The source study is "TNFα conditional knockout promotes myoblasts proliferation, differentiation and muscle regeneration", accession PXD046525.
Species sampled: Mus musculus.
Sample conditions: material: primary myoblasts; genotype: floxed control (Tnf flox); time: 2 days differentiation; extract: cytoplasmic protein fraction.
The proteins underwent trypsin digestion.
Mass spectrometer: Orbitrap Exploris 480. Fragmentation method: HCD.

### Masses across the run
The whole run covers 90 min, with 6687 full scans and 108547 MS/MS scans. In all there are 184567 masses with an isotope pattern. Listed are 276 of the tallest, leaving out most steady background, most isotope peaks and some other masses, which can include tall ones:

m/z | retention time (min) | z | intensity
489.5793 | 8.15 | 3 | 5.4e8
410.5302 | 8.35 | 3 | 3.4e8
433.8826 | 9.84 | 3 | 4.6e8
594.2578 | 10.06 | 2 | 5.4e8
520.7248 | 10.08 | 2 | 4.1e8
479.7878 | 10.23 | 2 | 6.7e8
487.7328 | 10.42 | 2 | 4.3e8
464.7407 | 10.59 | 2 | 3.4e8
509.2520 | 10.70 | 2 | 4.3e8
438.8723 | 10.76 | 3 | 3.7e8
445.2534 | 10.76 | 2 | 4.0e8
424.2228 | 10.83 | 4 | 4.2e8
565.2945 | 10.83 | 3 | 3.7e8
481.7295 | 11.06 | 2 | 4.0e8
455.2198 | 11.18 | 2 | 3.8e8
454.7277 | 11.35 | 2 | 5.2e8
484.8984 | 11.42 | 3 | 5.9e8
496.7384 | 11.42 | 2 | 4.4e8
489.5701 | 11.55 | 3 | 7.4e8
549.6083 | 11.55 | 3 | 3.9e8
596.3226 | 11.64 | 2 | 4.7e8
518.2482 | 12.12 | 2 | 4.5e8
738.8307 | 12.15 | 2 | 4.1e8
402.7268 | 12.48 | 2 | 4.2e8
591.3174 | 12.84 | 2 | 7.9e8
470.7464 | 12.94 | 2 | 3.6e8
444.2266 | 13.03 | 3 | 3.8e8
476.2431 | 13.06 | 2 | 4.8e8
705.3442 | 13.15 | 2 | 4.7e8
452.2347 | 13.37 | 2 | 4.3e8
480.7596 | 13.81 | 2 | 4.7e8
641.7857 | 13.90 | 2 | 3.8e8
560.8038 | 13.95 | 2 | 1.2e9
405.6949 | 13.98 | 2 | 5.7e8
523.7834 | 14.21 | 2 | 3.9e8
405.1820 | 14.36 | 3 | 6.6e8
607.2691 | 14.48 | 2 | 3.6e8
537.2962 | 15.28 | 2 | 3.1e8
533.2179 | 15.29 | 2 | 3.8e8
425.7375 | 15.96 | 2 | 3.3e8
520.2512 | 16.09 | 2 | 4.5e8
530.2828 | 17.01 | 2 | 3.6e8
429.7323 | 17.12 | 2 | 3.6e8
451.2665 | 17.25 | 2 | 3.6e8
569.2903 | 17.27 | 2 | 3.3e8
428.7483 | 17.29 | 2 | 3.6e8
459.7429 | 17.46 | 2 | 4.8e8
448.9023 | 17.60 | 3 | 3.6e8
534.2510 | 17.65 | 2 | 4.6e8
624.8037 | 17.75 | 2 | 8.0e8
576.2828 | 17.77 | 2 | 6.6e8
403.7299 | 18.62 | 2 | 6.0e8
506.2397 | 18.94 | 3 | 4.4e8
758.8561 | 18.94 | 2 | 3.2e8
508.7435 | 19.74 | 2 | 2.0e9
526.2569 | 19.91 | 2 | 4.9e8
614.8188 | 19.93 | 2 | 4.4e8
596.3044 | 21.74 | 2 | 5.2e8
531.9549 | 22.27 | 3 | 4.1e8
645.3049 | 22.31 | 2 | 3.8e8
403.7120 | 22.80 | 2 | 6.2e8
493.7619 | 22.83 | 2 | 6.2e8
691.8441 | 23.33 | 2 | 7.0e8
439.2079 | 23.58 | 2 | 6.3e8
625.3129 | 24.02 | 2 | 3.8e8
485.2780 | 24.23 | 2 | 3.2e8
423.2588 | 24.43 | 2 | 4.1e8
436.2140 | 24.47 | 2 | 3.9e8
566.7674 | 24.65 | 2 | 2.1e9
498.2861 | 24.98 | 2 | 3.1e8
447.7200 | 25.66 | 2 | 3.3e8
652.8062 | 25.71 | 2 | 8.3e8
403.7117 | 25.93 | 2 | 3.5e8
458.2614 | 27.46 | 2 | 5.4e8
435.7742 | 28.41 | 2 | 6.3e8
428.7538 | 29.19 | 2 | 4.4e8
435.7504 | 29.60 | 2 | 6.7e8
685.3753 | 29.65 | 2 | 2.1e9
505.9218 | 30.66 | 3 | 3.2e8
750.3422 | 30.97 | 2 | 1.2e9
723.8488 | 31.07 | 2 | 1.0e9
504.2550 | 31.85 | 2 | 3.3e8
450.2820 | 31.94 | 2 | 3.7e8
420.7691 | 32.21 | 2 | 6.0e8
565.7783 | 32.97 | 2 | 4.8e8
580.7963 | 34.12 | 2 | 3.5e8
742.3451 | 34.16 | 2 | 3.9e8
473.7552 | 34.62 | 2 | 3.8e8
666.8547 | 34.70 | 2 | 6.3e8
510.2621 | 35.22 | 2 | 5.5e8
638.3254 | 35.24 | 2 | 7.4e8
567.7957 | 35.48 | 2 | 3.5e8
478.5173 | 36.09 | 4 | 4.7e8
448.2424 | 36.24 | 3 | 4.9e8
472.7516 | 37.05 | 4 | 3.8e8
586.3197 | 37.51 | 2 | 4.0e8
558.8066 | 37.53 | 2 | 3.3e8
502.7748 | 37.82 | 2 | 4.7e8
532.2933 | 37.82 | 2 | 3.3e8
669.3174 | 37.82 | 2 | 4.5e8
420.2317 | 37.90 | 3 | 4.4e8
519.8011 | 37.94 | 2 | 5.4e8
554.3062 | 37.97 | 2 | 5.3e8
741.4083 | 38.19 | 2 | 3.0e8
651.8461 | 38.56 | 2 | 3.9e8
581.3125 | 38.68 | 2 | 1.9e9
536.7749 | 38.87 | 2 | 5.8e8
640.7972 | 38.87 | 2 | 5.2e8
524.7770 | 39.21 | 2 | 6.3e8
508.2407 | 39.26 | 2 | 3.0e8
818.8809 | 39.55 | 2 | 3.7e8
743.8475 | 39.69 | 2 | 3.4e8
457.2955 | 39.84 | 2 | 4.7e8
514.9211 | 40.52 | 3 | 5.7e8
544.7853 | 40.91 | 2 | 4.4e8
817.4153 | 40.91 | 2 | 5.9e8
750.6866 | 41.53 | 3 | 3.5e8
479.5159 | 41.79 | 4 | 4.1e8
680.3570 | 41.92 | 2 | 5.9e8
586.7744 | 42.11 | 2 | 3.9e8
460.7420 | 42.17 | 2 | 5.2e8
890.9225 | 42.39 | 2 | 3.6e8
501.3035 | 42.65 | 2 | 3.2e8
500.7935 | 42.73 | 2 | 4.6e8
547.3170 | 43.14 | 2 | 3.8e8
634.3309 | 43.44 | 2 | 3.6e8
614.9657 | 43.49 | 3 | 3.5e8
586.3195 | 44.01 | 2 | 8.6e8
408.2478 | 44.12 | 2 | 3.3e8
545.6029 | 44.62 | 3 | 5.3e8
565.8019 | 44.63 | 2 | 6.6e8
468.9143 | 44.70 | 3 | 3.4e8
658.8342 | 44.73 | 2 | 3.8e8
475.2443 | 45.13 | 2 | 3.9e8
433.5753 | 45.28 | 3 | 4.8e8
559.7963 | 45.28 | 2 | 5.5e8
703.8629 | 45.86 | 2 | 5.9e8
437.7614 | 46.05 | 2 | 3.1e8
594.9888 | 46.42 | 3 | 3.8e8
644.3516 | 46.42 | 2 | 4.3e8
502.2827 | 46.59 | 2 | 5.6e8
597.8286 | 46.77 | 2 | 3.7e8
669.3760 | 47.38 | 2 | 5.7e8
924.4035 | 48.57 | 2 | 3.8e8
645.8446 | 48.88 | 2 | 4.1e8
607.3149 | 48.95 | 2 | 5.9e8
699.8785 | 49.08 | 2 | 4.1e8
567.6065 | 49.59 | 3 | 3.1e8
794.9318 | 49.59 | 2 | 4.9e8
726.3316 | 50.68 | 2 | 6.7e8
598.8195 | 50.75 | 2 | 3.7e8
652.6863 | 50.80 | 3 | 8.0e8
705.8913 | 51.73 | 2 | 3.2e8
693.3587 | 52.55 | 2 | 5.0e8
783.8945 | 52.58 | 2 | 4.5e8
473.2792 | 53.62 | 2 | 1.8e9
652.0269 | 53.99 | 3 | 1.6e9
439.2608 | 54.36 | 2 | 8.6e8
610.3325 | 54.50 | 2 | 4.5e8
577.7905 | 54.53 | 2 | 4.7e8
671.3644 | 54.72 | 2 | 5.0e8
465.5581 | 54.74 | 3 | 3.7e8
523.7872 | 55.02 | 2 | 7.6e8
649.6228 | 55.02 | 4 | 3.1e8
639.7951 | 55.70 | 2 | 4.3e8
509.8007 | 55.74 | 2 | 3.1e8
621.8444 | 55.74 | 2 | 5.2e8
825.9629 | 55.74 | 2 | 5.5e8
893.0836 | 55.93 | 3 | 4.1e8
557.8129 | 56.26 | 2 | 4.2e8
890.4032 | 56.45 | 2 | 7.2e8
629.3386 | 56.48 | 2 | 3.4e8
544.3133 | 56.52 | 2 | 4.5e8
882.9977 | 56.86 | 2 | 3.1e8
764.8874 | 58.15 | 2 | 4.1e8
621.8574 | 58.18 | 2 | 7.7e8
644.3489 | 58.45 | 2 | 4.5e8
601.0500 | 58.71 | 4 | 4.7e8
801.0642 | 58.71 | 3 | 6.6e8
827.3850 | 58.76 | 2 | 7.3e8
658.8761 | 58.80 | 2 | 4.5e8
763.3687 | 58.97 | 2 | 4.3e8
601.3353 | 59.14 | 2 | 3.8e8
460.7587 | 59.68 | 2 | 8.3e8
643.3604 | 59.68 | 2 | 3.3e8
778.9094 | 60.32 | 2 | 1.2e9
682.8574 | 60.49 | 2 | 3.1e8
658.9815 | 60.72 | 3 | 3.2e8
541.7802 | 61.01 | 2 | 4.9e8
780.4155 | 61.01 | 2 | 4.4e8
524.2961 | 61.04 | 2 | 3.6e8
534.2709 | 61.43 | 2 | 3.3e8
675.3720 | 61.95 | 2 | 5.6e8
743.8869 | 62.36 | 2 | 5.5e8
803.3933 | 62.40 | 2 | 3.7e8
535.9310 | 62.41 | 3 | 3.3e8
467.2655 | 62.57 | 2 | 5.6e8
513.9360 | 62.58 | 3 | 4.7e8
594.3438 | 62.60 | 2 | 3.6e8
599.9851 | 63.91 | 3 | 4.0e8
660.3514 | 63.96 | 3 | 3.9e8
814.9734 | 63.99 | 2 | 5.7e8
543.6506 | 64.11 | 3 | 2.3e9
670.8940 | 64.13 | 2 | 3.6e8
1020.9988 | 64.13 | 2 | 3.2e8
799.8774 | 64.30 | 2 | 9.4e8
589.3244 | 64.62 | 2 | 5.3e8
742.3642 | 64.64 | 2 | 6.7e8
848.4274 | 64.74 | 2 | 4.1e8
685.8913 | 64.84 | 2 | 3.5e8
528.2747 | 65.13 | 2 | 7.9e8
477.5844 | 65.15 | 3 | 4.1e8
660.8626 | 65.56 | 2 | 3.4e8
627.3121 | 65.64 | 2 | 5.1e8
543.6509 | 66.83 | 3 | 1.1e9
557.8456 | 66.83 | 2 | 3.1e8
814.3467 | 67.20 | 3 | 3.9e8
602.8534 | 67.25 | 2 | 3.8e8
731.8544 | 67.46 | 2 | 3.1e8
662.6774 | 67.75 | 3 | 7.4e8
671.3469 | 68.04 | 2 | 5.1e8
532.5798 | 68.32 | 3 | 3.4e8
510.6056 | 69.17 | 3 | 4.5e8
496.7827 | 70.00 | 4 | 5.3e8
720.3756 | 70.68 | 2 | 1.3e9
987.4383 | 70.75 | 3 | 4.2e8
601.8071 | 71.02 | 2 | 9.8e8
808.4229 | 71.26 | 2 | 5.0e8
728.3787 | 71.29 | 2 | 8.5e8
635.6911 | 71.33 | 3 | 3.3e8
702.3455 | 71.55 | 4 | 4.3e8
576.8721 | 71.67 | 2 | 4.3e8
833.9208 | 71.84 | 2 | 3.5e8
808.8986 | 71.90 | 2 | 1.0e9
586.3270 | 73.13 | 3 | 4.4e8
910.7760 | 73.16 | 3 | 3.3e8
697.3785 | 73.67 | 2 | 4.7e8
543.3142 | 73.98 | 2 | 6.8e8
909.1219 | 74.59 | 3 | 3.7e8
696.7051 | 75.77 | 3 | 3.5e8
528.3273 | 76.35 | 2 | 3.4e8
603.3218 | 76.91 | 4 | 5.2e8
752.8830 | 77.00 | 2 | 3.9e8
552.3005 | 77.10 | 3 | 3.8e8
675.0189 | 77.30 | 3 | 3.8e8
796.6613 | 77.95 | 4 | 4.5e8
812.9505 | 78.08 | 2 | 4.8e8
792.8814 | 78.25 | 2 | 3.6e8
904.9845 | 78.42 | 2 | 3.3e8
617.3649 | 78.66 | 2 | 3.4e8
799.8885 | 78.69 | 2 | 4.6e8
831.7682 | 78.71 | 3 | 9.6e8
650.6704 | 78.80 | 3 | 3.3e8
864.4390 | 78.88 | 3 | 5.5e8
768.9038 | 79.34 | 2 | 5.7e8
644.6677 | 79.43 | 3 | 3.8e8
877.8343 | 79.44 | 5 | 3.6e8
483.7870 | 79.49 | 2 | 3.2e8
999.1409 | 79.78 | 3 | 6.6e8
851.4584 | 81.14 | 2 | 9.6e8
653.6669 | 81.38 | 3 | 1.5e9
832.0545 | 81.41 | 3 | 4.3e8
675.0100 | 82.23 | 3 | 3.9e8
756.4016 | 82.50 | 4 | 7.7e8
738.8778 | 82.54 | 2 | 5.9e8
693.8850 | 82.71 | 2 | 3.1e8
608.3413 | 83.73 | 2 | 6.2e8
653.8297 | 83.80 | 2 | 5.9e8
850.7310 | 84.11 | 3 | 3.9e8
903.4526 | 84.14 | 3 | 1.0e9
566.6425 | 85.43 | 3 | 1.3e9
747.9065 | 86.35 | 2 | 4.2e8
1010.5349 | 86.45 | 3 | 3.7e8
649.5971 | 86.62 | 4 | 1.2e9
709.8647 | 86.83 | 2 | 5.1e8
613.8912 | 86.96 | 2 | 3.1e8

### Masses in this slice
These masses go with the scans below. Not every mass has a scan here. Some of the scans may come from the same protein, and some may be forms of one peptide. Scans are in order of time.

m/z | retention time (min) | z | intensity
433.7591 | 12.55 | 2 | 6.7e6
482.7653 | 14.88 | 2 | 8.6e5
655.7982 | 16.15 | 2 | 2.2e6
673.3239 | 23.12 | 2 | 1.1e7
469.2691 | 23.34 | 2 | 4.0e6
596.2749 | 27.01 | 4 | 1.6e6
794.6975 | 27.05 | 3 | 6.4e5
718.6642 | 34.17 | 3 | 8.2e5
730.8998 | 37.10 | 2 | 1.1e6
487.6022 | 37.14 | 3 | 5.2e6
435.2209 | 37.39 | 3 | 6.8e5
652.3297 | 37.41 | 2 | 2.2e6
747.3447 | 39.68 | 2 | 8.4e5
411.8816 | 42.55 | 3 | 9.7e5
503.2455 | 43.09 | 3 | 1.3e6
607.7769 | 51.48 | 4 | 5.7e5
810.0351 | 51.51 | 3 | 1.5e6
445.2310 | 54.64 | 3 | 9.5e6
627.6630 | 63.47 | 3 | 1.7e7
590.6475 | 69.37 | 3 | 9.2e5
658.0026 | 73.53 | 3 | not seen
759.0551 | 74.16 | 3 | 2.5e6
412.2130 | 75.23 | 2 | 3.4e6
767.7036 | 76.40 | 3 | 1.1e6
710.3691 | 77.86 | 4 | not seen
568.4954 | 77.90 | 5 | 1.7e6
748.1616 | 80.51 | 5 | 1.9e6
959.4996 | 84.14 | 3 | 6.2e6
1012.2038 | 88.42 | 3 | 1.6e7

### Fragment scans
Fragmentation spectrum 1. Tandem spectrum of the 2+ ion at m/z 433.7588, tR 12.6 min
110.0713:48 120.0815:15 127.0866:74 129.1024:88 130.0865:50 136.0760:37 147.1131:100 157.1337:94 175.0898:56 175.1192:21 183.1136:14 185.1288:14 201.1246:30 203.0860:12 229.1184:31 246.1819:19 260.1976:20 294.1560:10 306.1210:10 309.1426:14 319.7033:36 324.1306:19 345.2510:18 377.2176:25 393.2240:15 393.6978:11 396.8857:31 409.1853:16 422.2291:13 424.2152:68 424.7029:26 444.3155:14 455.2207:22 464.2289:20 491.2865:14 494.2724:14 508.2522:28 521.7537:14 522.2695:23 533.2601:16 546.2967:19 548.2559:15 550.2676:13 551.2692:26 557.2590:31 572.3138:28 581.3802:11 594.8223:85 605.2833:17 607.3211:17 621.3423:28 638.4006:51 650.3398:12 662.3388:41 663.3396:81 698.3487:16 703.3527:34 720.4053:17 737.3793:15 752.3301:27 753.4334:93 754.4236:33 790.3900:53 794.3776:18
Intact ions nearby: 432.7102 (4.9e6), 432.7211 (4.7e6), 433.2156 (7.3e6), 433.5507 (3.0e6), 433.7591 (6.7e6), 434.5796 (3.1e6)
Ion assignments: y1 147.1131 | y2 246.1819 | y3 345.2510 | y4 444.3155 | y5 581.3802 | y6 638.4006 | y6++ 319.7033 | y7 753.4334 | y7++ 377.2176 | b2 229.1184 | b5 522.2695 | b6 621.3423 | b7 720.4053 | y1-H2O 129.1024 | y1-NH3 130.0865 | a2 201.1246 | a5 494.2724 | internal GHV 294.1560 | internal GHVV 393.2240 | internal N(deam)GHV 409.1853 | H immonium 110.0713
Interpretation: LN(deam)GHVVVK (confidence 99%)

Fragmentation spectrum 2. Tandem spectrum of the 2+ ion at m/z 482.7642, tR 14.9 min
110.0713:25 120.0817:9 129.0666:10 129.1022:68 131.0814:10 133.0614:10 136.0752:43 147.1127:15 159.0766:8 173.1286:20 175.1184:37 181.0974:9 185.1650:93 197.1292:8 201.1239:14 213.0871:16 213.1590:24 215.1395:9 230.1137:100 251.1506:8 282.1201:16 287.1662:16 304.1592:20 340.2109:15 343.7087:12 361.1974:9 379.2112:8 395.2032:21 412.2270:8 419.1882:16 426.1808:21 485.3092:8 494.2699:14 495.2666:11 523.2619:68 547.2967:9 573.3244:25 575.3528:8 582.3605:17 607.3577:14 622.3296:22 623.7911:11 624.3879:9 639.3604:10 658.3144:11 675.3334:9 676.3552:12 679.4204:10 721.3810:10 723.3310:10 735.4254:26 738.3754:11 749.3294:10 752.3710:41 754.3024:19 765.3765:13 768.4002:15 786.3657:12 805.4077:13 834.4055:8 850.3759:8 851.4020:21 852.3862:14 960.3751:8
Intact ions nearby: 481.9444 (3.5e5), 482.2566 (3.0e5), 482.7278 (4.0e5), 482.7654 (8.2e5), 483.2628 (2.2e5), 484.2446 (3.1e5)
Ion assignments: y1 133.0614 | y2 230.1137 | y7 752.3710 | b2 213.1590 | b5 494.2699 | b6 607.3577 | b7 735.4254 | y2-NH3 213.0871 | y8-NH3 834.4055 | a2 185.1650 | internal SGH 282.1201 | internal HLQ 379.2112 | internal SGHL 395.2032 | H immonium 110.0713
Interpretation: IVSGHLQPN (confidence 98%)

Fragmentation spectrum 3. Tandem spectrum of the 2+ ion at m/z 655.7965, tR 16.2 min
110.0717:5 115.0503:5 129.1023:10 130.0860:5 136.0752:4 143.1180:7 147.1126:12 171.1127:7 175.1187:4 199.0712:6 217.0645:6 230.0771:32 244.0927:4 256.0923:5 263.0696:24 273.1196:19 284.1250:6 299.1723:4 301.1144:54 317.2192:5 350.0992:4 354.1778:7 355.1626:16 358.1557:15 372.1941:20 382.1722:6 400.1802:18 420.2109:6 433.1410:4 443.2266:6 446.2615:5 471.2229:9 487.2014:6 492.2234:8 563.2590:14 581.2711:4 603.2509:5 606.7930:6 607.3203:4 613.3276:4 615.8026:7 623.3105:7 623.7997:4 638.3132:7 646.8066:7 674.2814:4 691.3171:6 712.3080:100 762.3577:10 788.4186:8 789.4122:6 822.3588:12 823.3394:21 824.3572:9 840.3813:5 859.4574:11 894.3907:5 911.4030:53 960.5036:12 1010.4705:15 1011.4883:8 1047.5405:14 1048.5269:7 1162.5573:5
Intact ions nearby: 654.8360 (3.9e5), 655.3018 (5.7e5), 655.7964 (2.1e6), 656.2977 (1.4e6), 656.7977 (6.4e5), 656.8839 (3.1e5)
Ion assignments: y3 358.1557 | y4 487.2014 | y6 712.3080 | y7 840.3813 | y8 911.4030 | y9 1010.4705 | b2 115.0503 | b3 230.0771 | b4 301.1144 | b5 400.1802 | b6 471.2229 | b12++ 581.2711 | y7-H2O 822.3588 | y7-NH3 823.3394 | y8-NH3 894.3907 | b5-H2O 382.1722 | a4 273.1196 | a6 443.2266 | internal AV-CO 143.1180 | internal AV 171.1127 | internal GDA 244.0927 | internal VAQ 299.1723 | internal QPQ 354.1778 | internal PQE 355.1626 | internal PQEH 492.2234 | internal PQEHA 563.2590 | H immonium 110.0717
Interpretation: GGDAVAQPQEHAM (confidence 99%)
Probable co-eluting peptide: M(ox)DSTANEVEAVK, 2+, precursor 655.30. Ions: y1 147.1126 | b2 263.0696 | y3 317.2192 | b3 350.0992 | y4 446.2615 | y7 788.4186 | y8 859.4574 | y9 960.5036 | y11 1162.5573

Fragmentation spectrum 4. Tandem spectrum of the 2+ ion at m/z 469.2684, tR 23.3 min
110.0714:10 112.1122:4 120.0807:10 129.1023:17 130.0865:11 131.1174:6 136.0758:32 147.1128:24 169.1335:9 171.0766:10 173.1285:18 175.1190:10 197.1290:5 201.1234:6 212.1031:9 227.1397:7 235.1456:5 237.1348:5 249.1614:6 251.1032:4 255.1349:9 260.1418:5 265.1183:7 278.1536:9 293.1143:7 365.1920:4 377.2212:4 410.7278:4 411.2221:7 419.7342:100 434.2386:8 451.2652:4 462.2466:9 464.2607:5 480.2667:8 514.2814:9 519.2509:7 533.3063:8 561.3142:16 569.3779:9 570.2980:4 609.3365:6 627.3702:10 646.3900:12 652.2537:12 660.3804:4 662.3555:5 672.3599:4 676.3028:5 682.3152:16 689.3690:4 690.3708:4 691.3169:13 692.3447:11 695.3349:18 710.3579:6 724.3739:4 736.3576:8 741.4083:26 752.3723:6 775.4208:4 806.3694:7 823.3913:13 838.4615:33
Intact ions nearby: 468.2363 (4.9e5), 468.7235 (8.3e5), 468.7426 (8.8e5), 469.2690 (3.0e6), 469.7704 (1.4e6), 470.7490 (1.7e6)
Ion assignments: y1 147.1128 | y2 278.1536 | y3 377.2212 | y4 514.2814 | y5 627.3702 | y6 741.4083 | y7 838.4615 | y7++ 419.7342 | b2 197.1290 | b5 561.3142 | b6 660.3804 | y1-H2O 129.1023 | y1-NH3 130.0865 | y2-H2O 260.1418 | y7-NH3++ 411.2221 | a2 169.1335 | internal PN 212.1031 | internal HV 237.1348 | internal NLH 365.1920 | internal PNLH 462.2466 | internal NLHV 464.2607 | H immonium 110.0714
Interpretation: VPNLHVMK (confidence 99%)

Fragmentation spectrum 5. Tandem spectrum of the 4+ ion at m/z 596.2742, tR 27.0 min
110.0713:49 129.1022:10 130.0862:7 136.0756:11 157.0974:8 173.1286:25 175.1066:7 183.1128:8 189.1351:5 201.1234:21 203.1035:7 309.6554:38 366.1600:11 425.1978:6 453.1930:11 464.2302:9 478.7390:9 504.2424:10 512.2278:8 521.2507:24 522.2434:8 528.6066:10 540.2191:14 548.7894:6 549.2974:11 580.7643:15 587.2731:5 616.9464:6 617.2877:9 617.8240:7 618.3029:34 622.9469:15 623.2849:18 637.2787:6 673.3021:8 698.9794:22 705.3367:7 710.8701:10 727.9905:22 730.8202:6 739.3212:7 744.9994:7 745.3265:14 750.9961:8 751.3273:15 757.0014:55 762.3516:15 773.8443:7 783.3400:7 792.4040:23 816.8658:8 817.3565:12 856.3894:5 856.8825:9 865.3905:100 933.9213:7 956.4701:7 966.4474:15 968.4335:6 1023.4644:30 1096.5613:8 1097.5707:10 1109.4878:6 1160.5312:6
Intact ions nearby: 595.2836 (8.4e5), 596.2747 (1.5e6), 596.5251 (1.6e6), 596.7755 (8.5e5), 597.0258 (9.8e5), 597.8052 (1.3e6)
Ion assignments: y1 189.1351 | y4 464.2302 | y5 521.2507 | y6 618.3029 | y6++ 309.6554 | y7 705.3367 | y8 762.3516 | y10 966.4474 | y11 1023.4644 | y12 1160.5312 | y12++ 580.7643 | y14++ 673.3021 | y17++ 816.8658 | y18++ 865.3905 | y19++ 933.9213 | y19+++ 622.9469 | y21+++ 698.9794 | y22+++ 727.9905 | y23+++ 757.0014 | b2 201.1234 | y8-NH3 745.3265 | y18-H2O++ 856.3894 | y18-NH3++ 856.8825 | b2-H2O 183.1128 | a2 173.1286 | internal PMH 366.1600 | internal SPMH 453.1930 | H immonium 110.0713 | y19+++ isotope 623.2849
Interpretation: ISSPMHPSAEGQHGGFGSPGGMSR(me) (confidence 90%)

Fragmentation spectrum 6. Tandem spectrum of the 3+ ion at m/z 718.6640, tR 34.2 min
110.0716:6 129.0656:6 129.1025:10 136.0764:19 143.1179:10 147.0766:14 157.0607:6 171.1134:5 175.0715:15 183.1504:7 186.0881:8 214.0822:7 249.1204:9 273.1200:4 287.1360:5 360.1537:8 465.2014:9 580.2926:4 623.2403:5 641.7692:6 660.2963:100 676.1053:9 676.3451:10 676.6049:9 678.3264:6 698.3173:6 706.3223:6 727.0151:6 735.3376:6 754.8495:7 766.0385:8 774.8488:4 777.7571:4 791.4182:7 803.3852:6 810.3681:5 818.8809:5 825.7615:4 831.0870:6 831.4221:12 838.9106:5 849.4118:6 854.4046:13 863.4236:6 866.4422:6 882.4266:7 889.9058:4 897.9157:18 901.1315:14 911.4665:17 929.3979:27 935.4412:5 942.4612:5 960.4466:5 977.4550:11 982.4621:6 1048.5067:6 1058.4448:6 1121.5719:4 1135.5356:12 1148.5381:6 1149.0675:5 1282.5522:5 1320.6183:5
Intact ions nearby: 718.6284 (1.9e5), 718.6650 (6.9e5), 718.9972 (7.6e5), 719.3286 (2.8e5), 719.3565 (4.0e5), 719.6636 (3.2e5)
Ion assignments: y5 660.2963 | y8 929.3979 | y8++ 465.2014 | y9 1058.4448 | y11 1282.5522 | y11++ 641.7692 | y12++ 698.3173 | y13++ 754.8495 | y14++ 818.8809 | y15++ 854.4046 | y16++ 897.9157 | b2 175.0715 | b4 360.1537 | y14-NH3++ 810.3681 | b2-H2O 157.0607 | b3-H2O 214.0822 | b10-NH3 942.4612 | a2 147.0766 | internal GQ 186.0881 | internal SGQ 273.1200 | internal QSA 287.1360 | H immonium 110.0716
Interpretation: SSGQSAQLLSHEPGDPPC(cam)MR (confidence 99%)

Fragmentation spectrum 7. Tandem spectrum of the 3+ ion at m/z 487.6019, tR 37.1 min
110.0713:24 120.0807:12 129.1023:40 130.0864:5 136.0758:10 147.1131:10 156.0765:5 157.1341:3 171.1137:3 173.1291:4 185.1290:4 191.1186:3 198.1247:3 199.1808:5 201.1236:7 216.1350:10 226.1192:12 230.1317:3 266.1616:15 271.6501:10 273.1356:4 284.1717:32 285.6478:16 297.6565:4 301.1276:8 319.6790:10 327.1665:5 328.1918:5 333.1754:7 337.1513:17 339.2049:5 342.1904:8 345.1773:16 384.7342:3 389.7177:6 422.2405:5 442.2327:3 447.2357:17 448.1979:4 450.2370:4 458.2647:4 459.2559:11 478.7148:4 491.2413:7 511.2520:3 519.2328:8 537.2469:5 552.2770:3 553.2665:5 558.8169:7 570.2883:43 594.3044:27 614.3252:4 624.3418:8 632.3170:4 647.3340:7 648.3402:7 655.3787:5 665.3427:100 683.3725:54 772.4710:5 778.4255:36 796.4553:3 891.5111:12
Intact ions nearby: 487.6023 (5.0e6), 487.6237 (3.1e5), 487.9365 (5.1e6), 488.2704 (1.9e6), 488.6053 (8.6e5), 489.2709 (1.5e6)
Ion assignments: y1 147.1131 | y2 284.1717 | y3 447.2357 | y4 594.3044 | y4++ 297.6565 | y5 665.3427 | y5++ 333.1754 | y6 778.4255 | y6++ 389.7177 | y7 891.5111 | y9++ 558.8169 | b2 216.1350 | b3 345.1773 | b4 442.2327 | b5 570.2883 | b5++ 285.6478 | b6 683.3725 | b6++ 342.1904 | b7 796.4553 | y1-H2O 129.1023 | y1-NH3 130.0864 | y2-H2O 266.1616 | y10-H2O++ 614.3252 | b2-H2O 198.1247 | b3-H2O 327.1665 | b5-H2O 552.2770 | b5-NH3 553.2665 | a6 655.3787 | internal IA-CO 157.1341 | internal IA 185.1290 | internal PQ 226.1192 | internal YH-CO 273.1356 | internal YH 301.1276 | internal PQL 339.2049 | internal FYH 448.1979 | internal AFYH 519.2328 | H immonium 110.0713 | F immonium 120.0807 | Y immonium 136.0758
Interpretation: SKEPQLIAFYHK (confidence 99%)

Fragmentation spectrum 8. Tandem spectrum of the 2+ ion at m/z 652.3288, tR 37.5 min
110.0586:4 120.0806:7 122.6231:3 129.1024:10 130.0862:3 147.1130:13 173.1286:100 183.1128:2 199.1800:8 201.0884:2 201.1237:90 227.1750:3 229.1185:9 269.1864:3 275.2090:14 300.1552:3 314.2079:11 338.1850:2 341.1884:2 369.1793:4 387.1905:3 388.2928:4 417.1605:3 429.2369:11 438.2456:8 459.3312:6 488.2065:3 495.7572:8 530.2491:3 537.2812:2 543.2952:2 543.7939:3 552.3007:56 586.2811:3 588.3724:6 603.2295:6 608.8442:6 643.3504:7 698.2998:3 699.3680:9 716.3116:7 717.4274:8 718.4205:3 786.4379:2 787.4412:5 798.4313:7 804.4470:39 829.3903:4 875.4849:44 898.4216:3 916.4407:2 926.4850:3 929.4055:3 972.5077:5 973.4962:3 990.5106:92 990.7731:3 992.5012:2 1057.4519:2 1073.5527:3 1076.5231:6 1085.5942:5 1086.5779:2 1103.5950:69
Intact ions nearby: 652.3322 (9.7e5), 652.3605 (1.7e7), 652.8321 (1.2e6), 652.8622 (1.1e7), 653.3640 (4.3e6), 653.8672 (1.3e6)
Ion assignments: y1 147.1130 | y3 341.1884 | y5 586.2811 | y6 699.3680 | y7 798.4313 | y8 926.4850 | y9 1073.5527 | y9++ 537.2812 | y1-H2O 129.1024 | y1-NH3 130.0862 | b4-H2O 488.2065 | F immonium 120.0806
Interpretation: ETFQVLNMHGK (confidence 90%)

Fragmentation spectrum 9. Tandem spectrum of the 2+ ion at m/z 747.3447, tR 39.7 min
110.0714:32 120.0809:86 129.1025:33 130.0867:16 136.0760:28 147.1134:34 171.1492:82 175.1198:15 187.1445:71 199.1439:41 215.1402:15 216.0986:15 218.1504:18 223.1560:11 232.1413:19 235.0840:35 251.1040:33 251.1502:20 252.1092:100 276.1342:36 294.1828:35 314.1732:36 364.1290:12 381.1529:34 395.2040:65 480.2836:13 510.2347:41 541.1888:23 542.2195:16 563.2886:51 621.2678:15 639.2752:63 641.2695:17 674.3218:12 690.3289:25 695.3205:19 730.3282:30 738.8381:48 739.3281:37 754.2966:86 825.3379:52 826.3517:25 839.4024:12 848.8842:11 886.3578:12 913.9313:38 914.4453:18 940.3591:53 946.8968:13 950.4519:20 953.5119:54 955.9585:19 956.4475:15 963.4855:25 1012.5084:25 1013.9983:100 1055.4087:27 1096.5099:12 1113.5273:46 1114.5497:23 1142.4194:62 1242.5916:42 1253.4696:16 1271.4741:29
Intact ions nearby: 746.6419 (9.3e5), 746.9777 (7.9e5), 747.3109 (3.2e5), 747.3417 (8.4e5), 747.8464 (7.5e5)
Ion assignments: y1 147.1134 | y2 294.1828 | y4 480.2836 | y8 953.5119 | y9 1113.5273 | y10 1242.5916 | y11++ 690.3289 | b2 252.1092 | b3 381.1529 | b4 541.1888 | b7 886.3578 | y1-H2O 129.1025 | y1-NH3 130.0867 | y9-NH3 1096.5099 | b2-NH3 235.0840 | b3-NH3 364.1290 | b9-H2O++ 542.2195 | parent-NH3++ 738.8381 | H immonium 110.0714 | F immonium 120.0809
Interpretation: NHEC(cam)PTFQSVFK (confidence 99%)
Probable co-eluting peptide: VVDYSQFQESDDADEDYGR, 3+, precursor 746.64. Ions: y1 175.1198 | b2 199.1439 | y2 232.1413 | b3 314.1732 | y3 395.2040 | y4 510.2347 | y5 639.2752 | y7 825.3379 | b7 839.4024 | y11 1271.4741

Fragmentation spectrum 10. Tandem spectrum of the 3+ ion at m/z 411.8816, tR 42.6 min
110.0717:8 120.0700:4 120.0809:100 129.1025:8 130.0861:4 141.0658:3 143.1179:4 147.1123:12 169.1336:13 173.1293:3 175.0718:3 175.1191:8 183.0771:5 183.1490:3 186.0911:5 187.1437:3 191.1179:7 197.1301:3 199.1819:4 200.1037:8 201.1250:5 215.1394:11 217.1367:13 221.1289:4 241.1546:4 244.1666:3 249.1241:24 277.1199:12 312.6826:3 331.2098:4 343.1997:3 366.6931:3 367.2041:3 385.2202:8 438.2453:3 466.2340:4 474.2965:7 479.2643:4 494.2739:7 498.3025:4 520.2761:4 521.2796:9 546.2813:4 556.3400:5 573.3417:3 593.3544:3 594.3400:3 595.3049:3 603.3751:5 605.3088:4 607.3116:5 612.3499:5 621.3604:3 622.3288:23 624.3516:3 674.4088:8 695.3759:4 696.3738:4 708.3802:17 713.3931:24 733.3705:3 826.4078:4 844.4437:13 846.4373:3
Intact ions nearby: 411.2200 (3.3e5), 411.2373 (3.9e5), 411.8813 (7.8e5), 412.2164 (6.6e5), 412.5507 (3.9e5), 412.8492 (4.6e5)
Ion assignments: y1 147.1123 | y3 385.2202 | y4 498.3025 | y5 612.3499 | y6 713.3931 | y7 844.4437 | y8++ 479.2643 | b2 277.1199 | y1-H2O 129.1025 | y1-NH3 130.0861 | y3-H2O 367.2041 | y5-H2O 594.3400 | y6-H2O 695.3759 | y6-NH3 696.3738 | y7-H2O 826.4078 | a2 249.1241 | H immonium 110.0717 | F immonium 120.0809
Interpretation: FELMTNLHTK (confidence 99%)

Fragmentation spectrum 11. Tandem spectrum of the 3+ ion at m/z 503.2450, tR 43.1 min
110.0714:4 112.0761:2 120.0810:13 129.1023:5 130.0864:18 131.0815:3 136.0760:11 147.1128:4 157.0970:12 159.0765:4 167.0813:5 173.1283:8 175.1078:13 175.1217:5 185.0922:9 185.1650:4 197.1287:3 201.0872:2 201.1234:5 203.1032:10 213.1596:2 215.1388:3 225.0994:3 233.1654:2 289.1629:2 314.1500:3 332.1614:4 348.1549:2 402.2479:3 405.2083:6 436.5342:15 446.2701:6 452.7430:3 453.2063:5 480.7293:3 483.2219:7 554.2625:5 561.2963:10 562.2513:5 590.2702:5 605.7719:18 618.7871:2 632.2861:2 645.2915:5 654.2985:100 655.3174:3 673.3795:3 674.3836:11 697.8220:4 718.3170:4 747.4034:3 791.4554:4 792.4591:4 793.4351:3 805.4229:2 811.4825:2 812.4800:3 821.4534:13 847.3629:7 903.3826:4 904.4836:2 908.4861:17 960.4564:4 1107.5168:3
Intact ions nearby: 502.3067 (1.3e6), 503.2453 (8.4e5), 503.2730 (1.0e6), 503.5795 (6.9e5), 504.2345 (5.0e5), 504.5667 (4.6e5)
Ion assignments: y1 175.1217 | y3 453.2063 | y4 590.2702 | y5 718.3170 | y6 847.3629 | y7 960.4564 | y7++ 480.7293 | y8 1107.5168 | y8++ 554.2625 | y9++ 618.7871 | y10++ 654.2985 | y10+++ 436.5342 | y11++ 697.8220 | b2 201.1234 | y10-H2O++ 645.2915 | a2 173.1283 | internal SA-CO 131.0815 | internal SA 159.0765 | internal AE 201.0872 | internal AEF 348.1549 | H immonium 110.0714 | F immonium 120.0810 | Y immonium 136.0760
Interpretation: LSAEFLEQHYDR (confidence 99%)

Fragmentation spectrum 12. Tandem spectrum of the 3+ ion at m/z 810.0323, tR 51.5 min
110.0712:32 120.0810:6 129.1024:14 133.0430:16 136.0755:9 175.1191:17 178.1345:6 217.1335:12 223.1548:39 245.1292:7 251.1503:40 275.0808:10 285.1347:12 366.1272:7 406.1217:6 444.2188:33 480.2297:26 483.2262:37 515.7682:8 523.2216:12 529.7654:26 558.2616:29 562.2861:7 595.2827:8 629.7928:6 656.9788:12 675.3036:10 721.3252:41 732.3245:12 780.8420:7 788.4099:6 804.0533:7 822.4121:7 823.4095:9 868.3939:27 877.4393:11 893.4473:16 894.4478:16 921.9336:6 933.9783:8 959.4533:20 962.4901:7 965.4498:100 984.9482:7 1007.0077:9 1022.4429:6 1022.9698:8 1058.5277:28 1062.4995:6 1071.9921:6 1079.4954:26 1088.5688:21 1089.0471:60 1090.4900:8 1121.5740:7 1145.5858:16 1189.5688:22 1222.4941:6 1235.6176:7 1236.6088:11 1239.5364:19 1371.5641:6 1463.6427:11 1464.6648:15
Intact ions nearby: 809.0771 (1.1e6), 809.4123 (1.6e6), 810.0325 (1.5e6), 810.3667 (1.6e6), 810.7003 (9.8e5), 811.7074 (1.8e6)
Ion assignments: y1 175.1191 | y4 444.2188 | y5 558.2616 | y6 721.3252 | y7 868.3939 | y8 965.4498 | y8++ 483.2262 | y9 1079.4954 | y10 1239.5364 | b8 959.4533 | b8++ 480.2297 | b9 1058.5277 | b9++ 529.7654 | b10 1189.5688 | b10++ 595.2827 | b11++ 675.3036 | b12 1463.6427 | b12++ 732.3245 | b13++ 780.8420 | y10-NH3 1222.4941 | internal PF-CO 217.1335 | internal LH-CO 223.1548 | internal PF 245.1292 | internal LH 251.1503 | internal C(cam)N 275.0808 | internal MC(cam)N 406.1217 | H immonium 110.0712 | F immonium 120.0810 | C(cam) immonium 133.0430 | Y immonium 136.0755
Interpretation: KLHNSYTDVMC(cam)NPFYNPGDR (confidence 99%)

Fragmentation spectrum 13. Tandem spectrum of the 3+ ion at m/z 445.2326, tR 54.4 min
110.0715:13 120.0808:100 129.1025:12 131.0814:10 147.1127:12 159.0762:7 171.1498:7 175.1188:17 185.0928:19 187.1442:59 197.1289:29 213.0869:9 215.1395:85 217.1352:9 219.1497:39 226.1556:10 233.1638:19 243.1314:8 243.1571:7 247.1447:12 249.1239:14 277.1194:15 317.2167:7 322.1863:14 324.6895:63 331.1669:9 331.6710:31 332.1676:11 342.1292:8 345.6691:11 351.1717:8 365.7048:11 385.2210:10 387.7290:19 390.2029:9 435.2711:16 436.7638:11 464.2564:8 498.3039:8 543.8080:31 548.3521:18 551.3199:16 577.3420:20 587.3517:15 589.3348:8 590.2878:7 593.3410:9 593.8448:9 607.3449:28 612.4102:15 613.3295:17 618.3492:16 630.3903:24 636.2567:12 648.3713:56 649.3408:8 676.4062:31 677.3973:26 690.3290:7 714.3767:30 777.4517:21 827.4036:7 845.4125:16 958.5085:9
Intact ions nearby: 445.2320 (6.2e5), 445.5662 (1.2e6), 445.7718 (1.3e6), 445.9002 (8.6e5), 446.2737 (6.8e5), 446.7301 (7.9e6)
Against scan 10, the neutral mass is about 100.05 Da heavier. The peaks in common include scan 10's y1, y3 and y4.
Ion assignments: y1 147.1127 | y3 385.2210 | y4 498.3039 | y5 613.3295 | y6 714.3767 | y7 845.4125 | y8 958.5085 | b2 247.1447 | y1-H2O 129.1025 | y7-H2O 827.4036 | a2 219.1497 | internal FEL 390.2029 | H immonium 110.0715 | F immonium 120.0808
Interpretation: VFELMTN(deam)LHTK (confidence 98%)

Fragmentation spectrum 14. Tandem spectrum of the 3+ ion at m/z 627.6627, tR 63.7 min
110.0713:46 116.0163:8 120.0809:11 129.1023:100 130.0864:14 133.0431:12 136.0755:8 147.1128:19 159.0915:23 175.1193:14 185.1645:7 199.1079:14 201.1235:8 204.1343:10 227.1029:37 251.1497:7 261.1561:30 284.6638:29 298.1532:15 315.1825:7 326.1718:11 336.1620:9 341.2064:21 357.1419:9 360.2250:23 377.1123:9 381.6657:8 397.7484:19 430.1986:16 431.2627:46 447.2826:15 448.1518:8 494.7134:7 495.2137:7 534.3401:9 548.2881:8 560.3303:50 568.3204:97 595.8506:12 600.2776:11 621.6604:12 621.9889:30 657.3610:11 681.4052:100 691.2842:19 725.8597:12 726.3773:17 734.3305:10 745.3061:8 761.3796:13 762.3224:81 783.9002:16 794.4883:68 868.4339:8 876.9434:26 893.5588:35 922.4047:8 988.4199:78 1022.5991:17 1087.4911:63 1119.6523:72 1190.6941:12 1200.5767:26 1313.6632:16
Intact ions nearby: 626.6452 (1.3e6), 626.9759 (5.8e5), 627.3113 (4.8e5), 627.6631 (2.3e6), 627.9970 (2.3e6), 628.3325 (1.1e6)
Ion assignments: y1 147.1128 | y2 204.1343 | y3 261.1561 | y4 360.2250 | y5 431.2627 | y6 568.3204 | y6++ 284.6638 | y7 681.4052 | y7++ 341.2064 | y8 794.4883 | y8++ 397.7484 | y9 893.5588 | y9++ 447.2826 | y10 1022.5991 | y11 1119.6523 | y11++ 560.3303 | y12 1190.6941 | y12++ 595.8506 | y15++ 783.9002 | y16++ 876.9434 | b2 315.1825 | b5 691.2842 | b6 762.3224 | b6++ 381.6657 | b8 988.4199 | b8++ 494.7134 | b9 1087.4911 | b10 1200.5767 | b11 1313.6632 | b12++ 725.8597 | b13++ 761.3796 | y1-H2O 129.1023 | y1-NH3 130.0864 | y16-NH3++ 868.4339 | b2-NH3 298.1532 | a6 734.3305 | parent-H2O+++ 621.6604 | parent-NH3+++ 621.9889 | internal PE-CO 199.1079 | internal PE 227.1029 | internal LH 251.1497 | internal PEV 326.1718 | internal DTC(cam) 377.1123 | internal DTC(cam)A 448.1518 | H immonium 110.0713 | C(cam) immonium 133.0431 | W immonium 159.0915 | b8++ isotope 495.2137
Interpretation: KWDTC(cam)APEVILHAVGGK (confidence 99%)

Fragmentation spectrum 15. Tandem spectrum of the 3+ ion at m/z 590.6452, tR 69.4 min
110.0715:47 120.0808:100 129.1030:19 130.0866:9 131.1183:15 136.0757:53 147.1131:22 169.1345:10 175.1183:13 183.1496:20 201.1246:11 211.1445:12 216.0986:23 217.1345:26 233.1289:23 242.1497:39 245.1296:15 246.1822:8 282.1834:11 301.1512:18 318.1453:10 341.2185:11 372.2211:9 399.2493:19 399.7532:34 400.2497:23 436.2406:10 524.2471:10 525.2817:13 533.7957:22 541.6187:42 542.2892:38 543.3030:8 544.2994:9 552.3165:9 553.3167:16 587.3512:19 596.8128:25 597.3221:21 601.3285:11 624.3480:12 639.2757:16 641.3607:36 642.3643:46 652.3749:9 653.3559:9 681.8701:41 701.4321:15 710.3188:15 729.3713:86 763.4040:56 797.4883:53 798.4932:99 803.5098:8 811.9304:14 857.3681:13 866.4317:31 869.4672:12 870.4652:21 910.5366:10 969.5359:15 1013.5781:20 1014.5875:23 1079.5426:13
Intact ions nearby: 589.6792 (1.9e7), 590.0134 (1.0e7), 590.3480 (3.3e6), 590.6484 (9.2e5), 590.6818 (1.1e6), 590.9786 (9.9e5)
Ion assignments: y1 175.1183 | y6 729.3713 | y7 866.4317 | y9 1079.5426 | y10++ 596.8128 | y11++ 653.3559 | y12++ 681.8701 | y13++ 763.4040 | y14++ 811.9304 | y14+++ 541.6187 | b2 245.1296 | a2 217.1345 | internal PYG 318.1453 | H immonium 110.0715 | F immonium 120.0808 | Y immonium 136.0757
Interpretation: FPYGILNVHPSC(cam)LPR (confidence 99%)
Probable co-eluting peptide: LQVSNVLSQPLAQAAVK, 3+, precursor 589.34. Ions: y1 147.1131 | b2 242.1497 | y2 246.1822 | b3 341.2185 | y6 587.3512 | b6 641.3607 | y8 797.4883 | b9 969.5359

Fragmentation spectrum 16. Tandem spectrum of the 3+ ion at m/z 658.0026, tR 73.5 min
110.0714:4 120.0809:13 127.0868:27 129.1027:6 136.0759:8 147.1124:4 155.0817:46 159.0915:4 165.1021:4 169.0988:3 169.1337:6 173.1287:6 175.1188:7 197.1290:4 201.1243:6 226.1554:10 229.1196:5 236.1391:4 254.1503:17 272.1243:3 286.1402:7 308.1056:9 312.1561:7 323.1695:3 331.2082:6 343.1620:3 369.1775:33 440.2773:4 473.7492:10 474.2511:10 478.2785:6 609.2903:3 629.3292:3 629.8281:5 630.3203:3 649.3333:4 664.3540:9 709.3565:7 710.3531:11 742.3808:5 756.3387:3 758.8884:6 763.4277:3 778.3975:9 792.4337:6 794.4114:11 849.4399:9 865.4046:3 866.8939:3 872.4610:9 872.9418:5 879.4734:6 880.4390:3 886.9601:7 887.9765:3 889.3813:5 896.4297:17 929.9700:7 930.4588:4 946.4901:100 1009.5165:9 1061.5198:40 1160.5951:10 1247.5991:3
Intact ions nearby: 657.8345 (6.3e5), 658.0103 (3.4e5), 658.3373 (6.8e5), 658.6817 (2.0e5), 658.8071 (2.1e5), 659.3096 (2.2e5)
Ion assignments: nothing assigned
Interpretation: no confident match
Part of the spectrum fits: GPVDPANWFGVR, 2+, precursor 657.84. Ions: b2 155.0817 | y1 175.1188 | b3 254.1503 | y3 331.2082 | b4 369.1775 | y4 478.2785 | y5 664.3540 | y6 778.3975 | y7 849.4399 | y8 946.4901 | y9 1061.5198

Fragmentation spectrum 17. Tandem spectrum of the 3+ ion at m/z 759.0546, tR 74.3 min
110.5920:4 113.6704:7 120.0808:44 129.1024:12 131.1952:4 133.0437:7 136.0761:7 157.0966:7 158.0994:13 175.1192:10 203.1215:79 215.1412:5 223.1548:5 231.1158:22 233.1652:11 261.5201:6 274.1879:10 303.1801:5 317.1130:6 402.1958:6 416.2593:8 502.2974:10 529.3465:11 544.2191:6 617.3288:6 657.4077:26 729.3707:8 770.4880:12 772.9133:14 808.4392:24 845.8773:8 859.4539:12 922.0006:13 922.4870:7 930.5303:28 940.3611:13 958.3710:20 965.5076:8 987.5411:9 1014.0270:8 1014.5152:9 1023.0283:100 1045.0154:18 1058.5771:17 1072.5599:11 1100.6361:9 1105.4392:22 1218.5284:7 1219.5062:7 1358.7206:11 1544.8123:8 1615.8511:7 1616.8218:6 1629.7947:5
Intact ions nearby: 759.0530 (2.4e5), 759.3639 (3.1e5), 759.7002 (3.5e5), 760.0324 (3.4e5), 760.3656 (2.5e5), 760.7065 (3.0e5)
Ion assignments: y1 175.1192 | y7 859.4539 | y12 1544.8123 | y12++ 772.9133 | y13 1615.8511 | y13++ 808.4392 | y19++ 1072.5599 | b15 1616.8218 | C(cam) immonium 133.0437
Interpretation: MDLSAAAALC(cam)LWLLSAC(cam)RPR (confidence 90%)

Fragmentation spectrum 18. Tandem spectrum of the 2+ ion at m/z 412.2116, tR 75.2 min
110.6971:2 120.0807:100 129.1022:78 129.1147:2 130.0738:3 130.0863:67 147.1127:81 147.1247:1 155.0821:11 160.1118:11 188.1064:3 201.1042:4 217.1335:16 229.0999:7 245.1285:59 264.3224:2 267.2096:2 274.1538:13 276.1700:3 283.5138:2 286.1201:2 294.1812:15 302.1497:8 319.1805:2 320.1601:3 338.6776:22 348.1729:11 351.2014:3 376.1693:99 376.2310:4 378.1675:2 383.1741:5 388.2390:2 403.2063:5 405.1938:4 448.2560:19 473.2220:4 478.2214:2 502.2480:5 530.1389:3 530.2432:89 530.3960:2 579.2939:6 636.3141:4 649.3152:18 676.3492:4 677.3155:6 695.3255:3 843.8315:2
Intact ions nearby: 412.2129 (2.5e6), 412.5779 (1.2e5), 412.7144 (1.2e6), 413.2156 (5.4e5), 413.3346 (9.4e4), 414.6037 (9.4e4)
Ion assignments: y1 147.1127 | y3 351.2014 | y4 448.2560 | b2 229.0999 | b3 376.1693 | b4 473.2220 | b6 677.3155 | y1-H2O 129.1022 | y1-NH3 130.0863 | a2 201.1042 | a3 348.1729 | a6 649.3152 | parent-H2O++ 403.2063 | internal PF-CO 217.1335 | internal PF 245.1285 | internal PFG 302.1497 | F immonium 120.0807
Interpretation: MPFPFGK (confidence 50%) / MPFPGFK (confidence 15%)
Two adjacent residues could be the other way round.

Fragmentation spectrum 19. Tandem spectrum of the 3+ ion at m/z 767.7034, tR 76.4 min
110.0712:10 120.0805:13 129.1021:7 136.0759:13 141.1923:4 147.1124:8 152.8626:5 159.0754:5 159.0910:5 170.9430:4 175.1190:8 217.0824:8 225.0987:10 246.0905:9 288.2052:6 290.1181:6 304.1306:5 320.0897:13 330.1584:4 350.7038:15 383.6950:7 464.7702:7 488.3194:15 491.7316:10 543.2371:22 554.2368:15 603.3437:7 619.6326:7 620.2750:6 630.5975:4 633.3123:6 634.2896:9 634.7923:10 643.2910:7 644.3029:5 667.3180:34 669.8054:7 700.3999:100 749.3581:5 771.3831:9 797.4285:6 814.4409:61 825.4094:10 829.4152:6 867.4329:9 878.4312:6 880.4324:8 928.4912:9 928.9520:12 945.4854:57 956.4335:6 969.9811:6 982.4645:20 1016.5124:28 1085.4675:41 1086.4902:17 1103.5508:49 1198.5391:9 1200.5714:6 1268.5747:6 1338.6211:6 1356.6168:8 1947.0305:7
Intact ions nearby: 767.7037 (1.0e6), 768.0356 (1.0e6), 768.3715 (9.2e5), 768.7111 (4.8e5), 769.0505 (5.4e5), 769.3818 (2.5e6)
Ion assignments: y1 175.1190 | y2 288.2052 | y4 488.3194 | y5 603.3437 | y6 700.3999 | y6++ 350.7038 | y7 814.4409 | y8 945.4854 | y9 1016.5124 | y10 1103.5508 | b2 225.0987 | b5 554.2368 | b6 667.3180 | b7++ 383.6950 | b8 867.4329 | b9 982.4645 | b9++ 491.7316 | b10 1085.4675 | b10++ 543.2371 | b11 1198.5391 | b12++ 643.2910 | b13 1356.6168 | y7-NH3 797.4285 | b7-NH3 749.3581 | b12-NH3 1268.5747 | b12-H2O++ 634.2896 | b12-NH3++ 634.7923 | b13-H2O 1338.6211 | b13-H2O++ 669.8054 | internal SA 159.0754 | internal TD 217.0824 | internal MN 246.0905 | internal SAM 290.1181 | internal CIS 304.1306 | internal TDC 320.0897 | H immonium 110.0712
Interpretation: SHSNQLVTDCISAMNPDTVLR (confidence 99%)

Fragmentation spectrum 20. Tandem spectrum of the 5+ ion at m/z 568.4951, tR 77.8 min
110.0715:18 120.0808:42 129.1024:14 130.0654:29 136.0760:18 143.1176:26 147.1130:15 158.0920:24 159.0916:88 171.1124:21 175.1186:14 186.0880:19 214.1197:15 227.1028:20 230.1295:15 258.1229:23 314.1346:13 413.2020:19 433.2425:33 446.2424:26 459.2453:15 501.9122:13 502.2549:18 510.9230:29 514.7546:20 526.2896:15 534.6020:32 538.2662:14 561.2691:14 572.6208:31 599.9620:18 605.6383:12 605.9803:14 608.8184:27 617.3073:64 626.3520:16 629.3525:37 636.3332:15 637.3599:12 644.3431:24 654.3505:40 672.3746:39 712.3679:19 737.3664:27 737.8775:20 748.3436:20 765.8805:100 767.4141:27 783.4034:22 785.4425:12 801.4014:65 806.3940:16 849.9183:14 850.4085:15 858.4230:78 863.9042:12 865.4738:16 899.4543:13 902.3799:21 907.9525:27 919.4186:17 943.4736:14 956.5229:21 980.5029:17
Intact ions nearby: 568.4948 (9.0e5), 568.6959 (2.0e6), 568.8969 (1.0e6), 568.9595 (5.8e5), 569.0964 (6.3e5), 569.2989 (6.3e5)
Ion assignments: y1 175.1186 | y3 459.2453 | y3++ 230.1295 | y5 629.3525 | y7 865.4738 | y7++ 433.2425 | y8 980.5029 | y10++ 608.8184 | y11++ 644.3431 | y13++ 737.3664 | y14++ 765.8805 | y14+++ 510.9230 | y15++ 801.4014 | y15+++ 534.6020 | y16++ 858.4230 | y16+++ 572.6208 | y17++ 907.9525 | y17+++ 605.6383 | y18++ 943.4736 | b7 654.3505 | y1-NH3 158.0920 | y16-NH3++ 849.9183 | y17-NH3++ 899.4543 | b7-H2O 636.3332 | a7 626.3520 | internal GL-CO 143.1176 | internal GL 171.1124 | internal NA 186.0880 | internal VN 214.1197 | internal PE 227.1028 | internal WA 258.1229 | internal PES 314.1346 | internal PESV 413.2020 | internal PESVI 526.2896 | internal PESVIW 712.3679 | H immonium 110.0715 | F immonium 120.0808 | W immonium 159.0916
Interpretation: AGLPESVIWAVNAGGEAHVDVHGIHFR (confidence 99%)

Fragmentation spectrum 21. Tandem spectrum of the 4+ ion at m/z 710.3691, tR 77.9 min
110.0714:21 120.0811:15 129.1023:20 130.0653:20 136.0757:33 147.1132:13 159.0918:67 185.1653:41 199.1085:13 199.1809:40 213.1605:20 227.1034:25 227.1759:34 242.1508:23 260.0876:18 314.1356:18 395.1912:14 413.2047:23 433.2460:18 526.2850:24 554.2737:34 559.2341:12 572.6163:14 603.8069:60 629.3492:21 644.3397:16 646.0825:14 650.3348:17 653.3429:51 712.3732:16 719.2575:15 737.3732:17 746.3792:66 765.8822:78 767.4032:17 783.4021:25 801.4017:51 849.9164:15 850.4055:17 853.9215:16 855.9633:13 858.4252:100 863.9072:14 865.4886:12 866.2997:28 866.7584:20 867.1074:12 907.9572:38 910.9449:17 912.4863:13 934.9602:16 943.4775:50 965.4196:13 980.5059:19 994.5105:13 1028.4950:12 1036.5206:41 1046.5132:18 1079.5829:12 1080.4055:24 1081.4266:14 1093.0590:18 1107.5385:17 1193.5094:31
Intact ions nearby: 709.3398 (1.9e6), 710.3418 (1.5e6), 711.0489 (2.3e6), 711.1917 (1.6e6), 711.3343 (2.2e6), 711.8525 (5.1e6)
Same neutral mass as scan 20, in a different charge state and at about the same time. Recurring here: scan 20's y11++, y13++, y14++, y15++, y16++, y16+++, y17++ and y18++.
Ion assignments: y5 629.3492 | y7 865.4886 | y7++ 433.2460 | y8 980.5059 | y9 1079.5829 | y11++ 644.3397 | y13++ 737.3732 | y14++ 765.8822 | y15++ 801.4017 | y16++ 858.4252 | y16+++ 572.6163 | y17++ 907.9572 | y18++ 943.4775 | y19++ 1036.5206 | y20++ 1093.0590 | b3 242.1508 | y16-NH3++ 849.9164 | y18-NH3++ 934.9602 | internal VI-CO 185.1653 | internal PE-CO 199.1085 | internal VI 213.1605 | internal PE 227.1034 | internal PES 314.1356 | internal PESV 413.2047 | internal PESVI 526.2850 | internal PESVIW 712.3732 | H immonium 110.0714 | F immonium 120.0811 | W immonium 159.0918
Interpretation: AGLPESVIWAVNAGGEAHVDVHGIHFR (confidence 99%)

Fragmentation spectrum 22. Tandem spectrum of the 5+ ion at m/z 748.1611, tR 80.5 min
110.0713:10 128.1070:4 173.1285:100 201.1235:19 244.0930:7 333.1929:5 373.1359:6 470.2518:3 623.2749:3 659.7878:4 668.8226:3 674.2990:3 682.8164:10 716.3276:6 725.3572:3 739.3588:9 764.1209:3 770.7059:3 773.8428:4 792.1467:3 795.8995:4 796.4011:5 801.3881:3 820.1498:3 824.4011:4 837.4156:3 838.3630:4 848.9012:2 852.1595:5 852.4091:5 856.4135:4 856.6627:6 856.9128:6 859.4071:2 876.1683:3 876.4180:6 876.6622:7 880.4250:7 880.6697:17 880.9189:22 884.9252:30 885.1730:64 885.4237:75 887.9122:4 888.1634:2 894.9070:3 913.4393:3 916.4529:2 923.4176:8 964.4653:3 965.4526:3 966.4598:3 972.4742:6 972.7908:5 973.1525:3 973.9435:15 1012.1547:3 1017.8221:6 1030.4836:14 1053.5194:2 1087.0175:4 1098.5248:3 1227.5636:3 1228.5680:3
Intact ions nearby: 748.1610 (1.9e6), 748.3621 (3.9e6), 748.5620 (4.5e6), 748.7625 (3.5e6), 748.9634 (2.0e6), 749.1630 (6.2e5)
Ion assignments: y2 333.1929 | y3 470.2518 | y6 801.3881 | y10++ 659.7878 | y11++ 716.3276 | y12++ 773.8428 | y13++ 838.3630 | y14++ 894.9070 | y15++ 923.4176 | y16++ 973.9435 | y17++ 1030.4836 | y18++ 1087.0175 | y19+++ 770.7059 | y25+++ 1017.8221 | y27+++ 1098.5248 | b2 201.1235 | a2 173.1285 | internal NEE 373.1359 | H immonium 110.0713
Interpretation: SINEEIHTQFLDHLLTGIEDIC(cam)GHYGHHHWK (confidence 99%)

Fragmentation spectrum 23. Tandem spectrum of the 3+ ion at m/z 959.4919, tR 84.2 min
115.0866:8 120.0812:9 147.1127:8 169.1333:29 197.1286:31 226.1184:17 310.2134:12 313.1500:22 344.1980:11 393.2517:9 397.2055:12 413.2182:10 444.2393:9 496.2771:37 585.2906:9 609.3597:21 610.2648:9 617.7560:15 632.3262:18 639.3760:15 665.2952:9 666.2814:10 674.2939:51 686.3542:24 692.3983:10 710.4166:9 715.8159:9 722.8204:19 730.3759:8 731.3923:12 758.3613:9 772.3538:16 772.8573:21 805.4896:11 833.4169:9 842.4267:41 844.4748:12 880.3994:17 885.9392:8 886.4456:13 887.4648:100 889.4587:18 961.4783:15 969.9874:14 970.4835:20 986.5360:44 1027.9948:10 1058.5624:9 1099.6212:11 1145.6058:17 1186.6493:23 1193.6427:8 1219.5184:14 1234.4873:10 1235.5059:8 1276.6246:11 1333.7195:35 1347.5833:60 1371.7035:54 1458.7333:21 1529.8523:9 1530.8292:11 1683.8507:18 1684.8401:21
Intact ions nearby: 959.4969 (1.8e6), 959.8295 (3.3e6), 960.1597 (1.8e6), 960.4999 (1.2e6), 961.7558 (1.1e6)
Ion assignments: y1 147.1127 | y5 632.3262 | y6 731.3923 | y7 844.4748 | y9 1058.5624 | y10 1145.6058 | y12 1371.7035 | y12++ 686.3542 | y13 1458.7333 | y15 1683.8507 | y15++ 842.4267 | y16++ 885.9392 | y18++ 969.9874 | b4 397.2055 | b5 496.2771 | b6 609.3597 | b7 710.4166 | b12 1193.6427 | y15-H2O++ 833.4169 | y18-NH3++ 961.4783 | b7-H2O 692.3983 | b8-H2O 805.4896 | internal LPV 310.2134 | internal SPQ 313.1500 | internal PVITID 639.3760 | y16++ isotope 886.4456 | y18++ isotope 970.4835 | y15 isotope 1684.8401
Interpretation: ADLPVITIDPASPQSPESVDLVNEELK (confidence 90%)
Probable co-eluting peptide: LPGQPHEDSEEQPVFSIVPC(cam)VLEAAK, 3+, precursor 959.48. Ions: y8 887.4648 | y9 986.5360 | y10 1099.6212 | y11 1186.6493 | b11 1219.5184 | y12 1333.7195 | b12 1347.5833

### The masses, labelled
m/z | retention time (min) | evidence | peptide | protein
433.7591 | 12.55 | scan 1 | LN(deam)GHVVVK | Mlec
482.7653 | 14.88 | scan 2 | IVSGHLQPN | Nup93
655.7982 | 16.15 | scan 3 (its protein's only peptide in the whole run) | GGDAVAQPQEHAM | Cacnb1 (or a close relative) (rests on one peptide)
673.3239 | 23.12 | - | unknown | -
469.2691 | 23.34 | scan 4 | VPNLHVMK | Rps10
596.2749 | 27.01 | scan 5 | ISSPMHPSAEGQHGGFGSPGGMSR(me) | Supt5h
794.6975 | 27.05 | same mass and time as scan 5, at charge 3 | ISSPMHPSAEGQHGGFGSPGGMSR(me) | Supt5h
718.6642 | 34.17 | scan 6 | SSGQSAQLLSHEPGDPPC(cam)MR | Nup93
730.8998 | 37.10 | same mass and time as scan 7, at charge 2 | SKEPQLIAFYHK | Slc9a1
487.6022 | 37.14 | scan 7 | SKEPQLIAFYHK | Slc9a1
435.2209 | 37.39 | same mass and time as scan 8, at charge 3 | ETFQVLNMHGK | Supt5h
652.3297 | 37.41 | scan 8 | ETFQVLNMHGK | Supt5h
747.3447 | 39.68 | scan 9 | NHEC(cam)PTFQSVFK | Sfrp1
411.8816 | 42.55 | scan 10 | FELMTNLHTK | Psme1
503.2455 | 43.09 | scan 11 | LSAEFLEQHYDR | Cab39
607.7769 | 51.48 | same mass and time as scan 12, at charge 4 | KLHNSYTDVMC(cam)NPFYNPGDR | Trappc2l
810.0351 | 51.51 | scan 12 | KLHNSYTDVMC(cam)NPFYNPGDR | Trappc2l
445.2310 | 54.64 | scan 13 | VFELMTN(deam)LHTK | Psme1
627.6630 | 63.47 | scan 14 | KWDTC(cam)APEVILHAVGGK | Bpnt1
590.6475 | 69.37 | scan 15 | FPYGILNVHPSC(cam)LPR | Mtfmt
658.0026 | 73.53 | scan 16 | unknown | -
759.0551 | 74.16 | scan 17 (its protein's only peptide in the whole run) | MDLSAAAALC(cam)LWLLSAC(cam)RPR | Gdf7 (rests on one peptide)
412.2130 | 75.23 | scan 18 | MPFPFGK (uncertain) | Cab39, if the peptide is right
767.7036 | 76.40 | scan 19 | SHSNQLVTDCISAMNPDTVLR | Bpnt1
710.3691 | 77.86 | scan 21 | AGLPESVIWAVNAGGEAHVDVHGIHFR | Mlec
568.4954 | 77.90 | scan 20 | AGLPESVIWAVNAGGEAHVDVHGIHFR | Mlec
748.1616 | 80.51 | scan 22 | SINEEIHTQFLDHLLTGIEDIC(cam)GHYGHHHWK | Slc9a1
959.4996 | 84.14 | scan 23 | ADLPVITIDPASPQSPESVDLVNEELK | Slc9a1
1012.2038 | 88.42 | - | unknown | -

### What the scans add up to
- Scans 1, 20 and 21: 2 peptides of Malectin (Mlec, Q6ZQI3). These scans cover residues 41-67 and 143-150 of its 291 residues.
- Scans 2 and 6: 2 peptides of Nuclear pore complex protein Nup93 (Nup93, Q8BJ71). These scans cover residues 196-204 and 505-524 of its 819 residues.
- Scans 5 and 8: 2 peptides of Transcription elongation factor SPT5 (Supt5h, O55201). These scans cover residues 554-564 and 667-690 of its 1082 residues.
- Scans 7, 22 and 23: 3 peptides of Sodium/hydrogen exchanger 1 (Slc9a1, Q61165). These scans cover residues 521-551, 572-583 and 716-742 of its 820 residues.
- Scans 10 and 13: 2 peptides of Proteasome activator complex subunit 1 (Psme1, P97371). These scans cover residues 156-166 of its 249 residues.
- Scans 14 and 19: 2 peptides of 3'(2'),5'-bisphosphate nucleotidase 1 (Bpnt1, Q9Z0S1). These scans cover residues 197-217 and 245-261 of its 308 residues.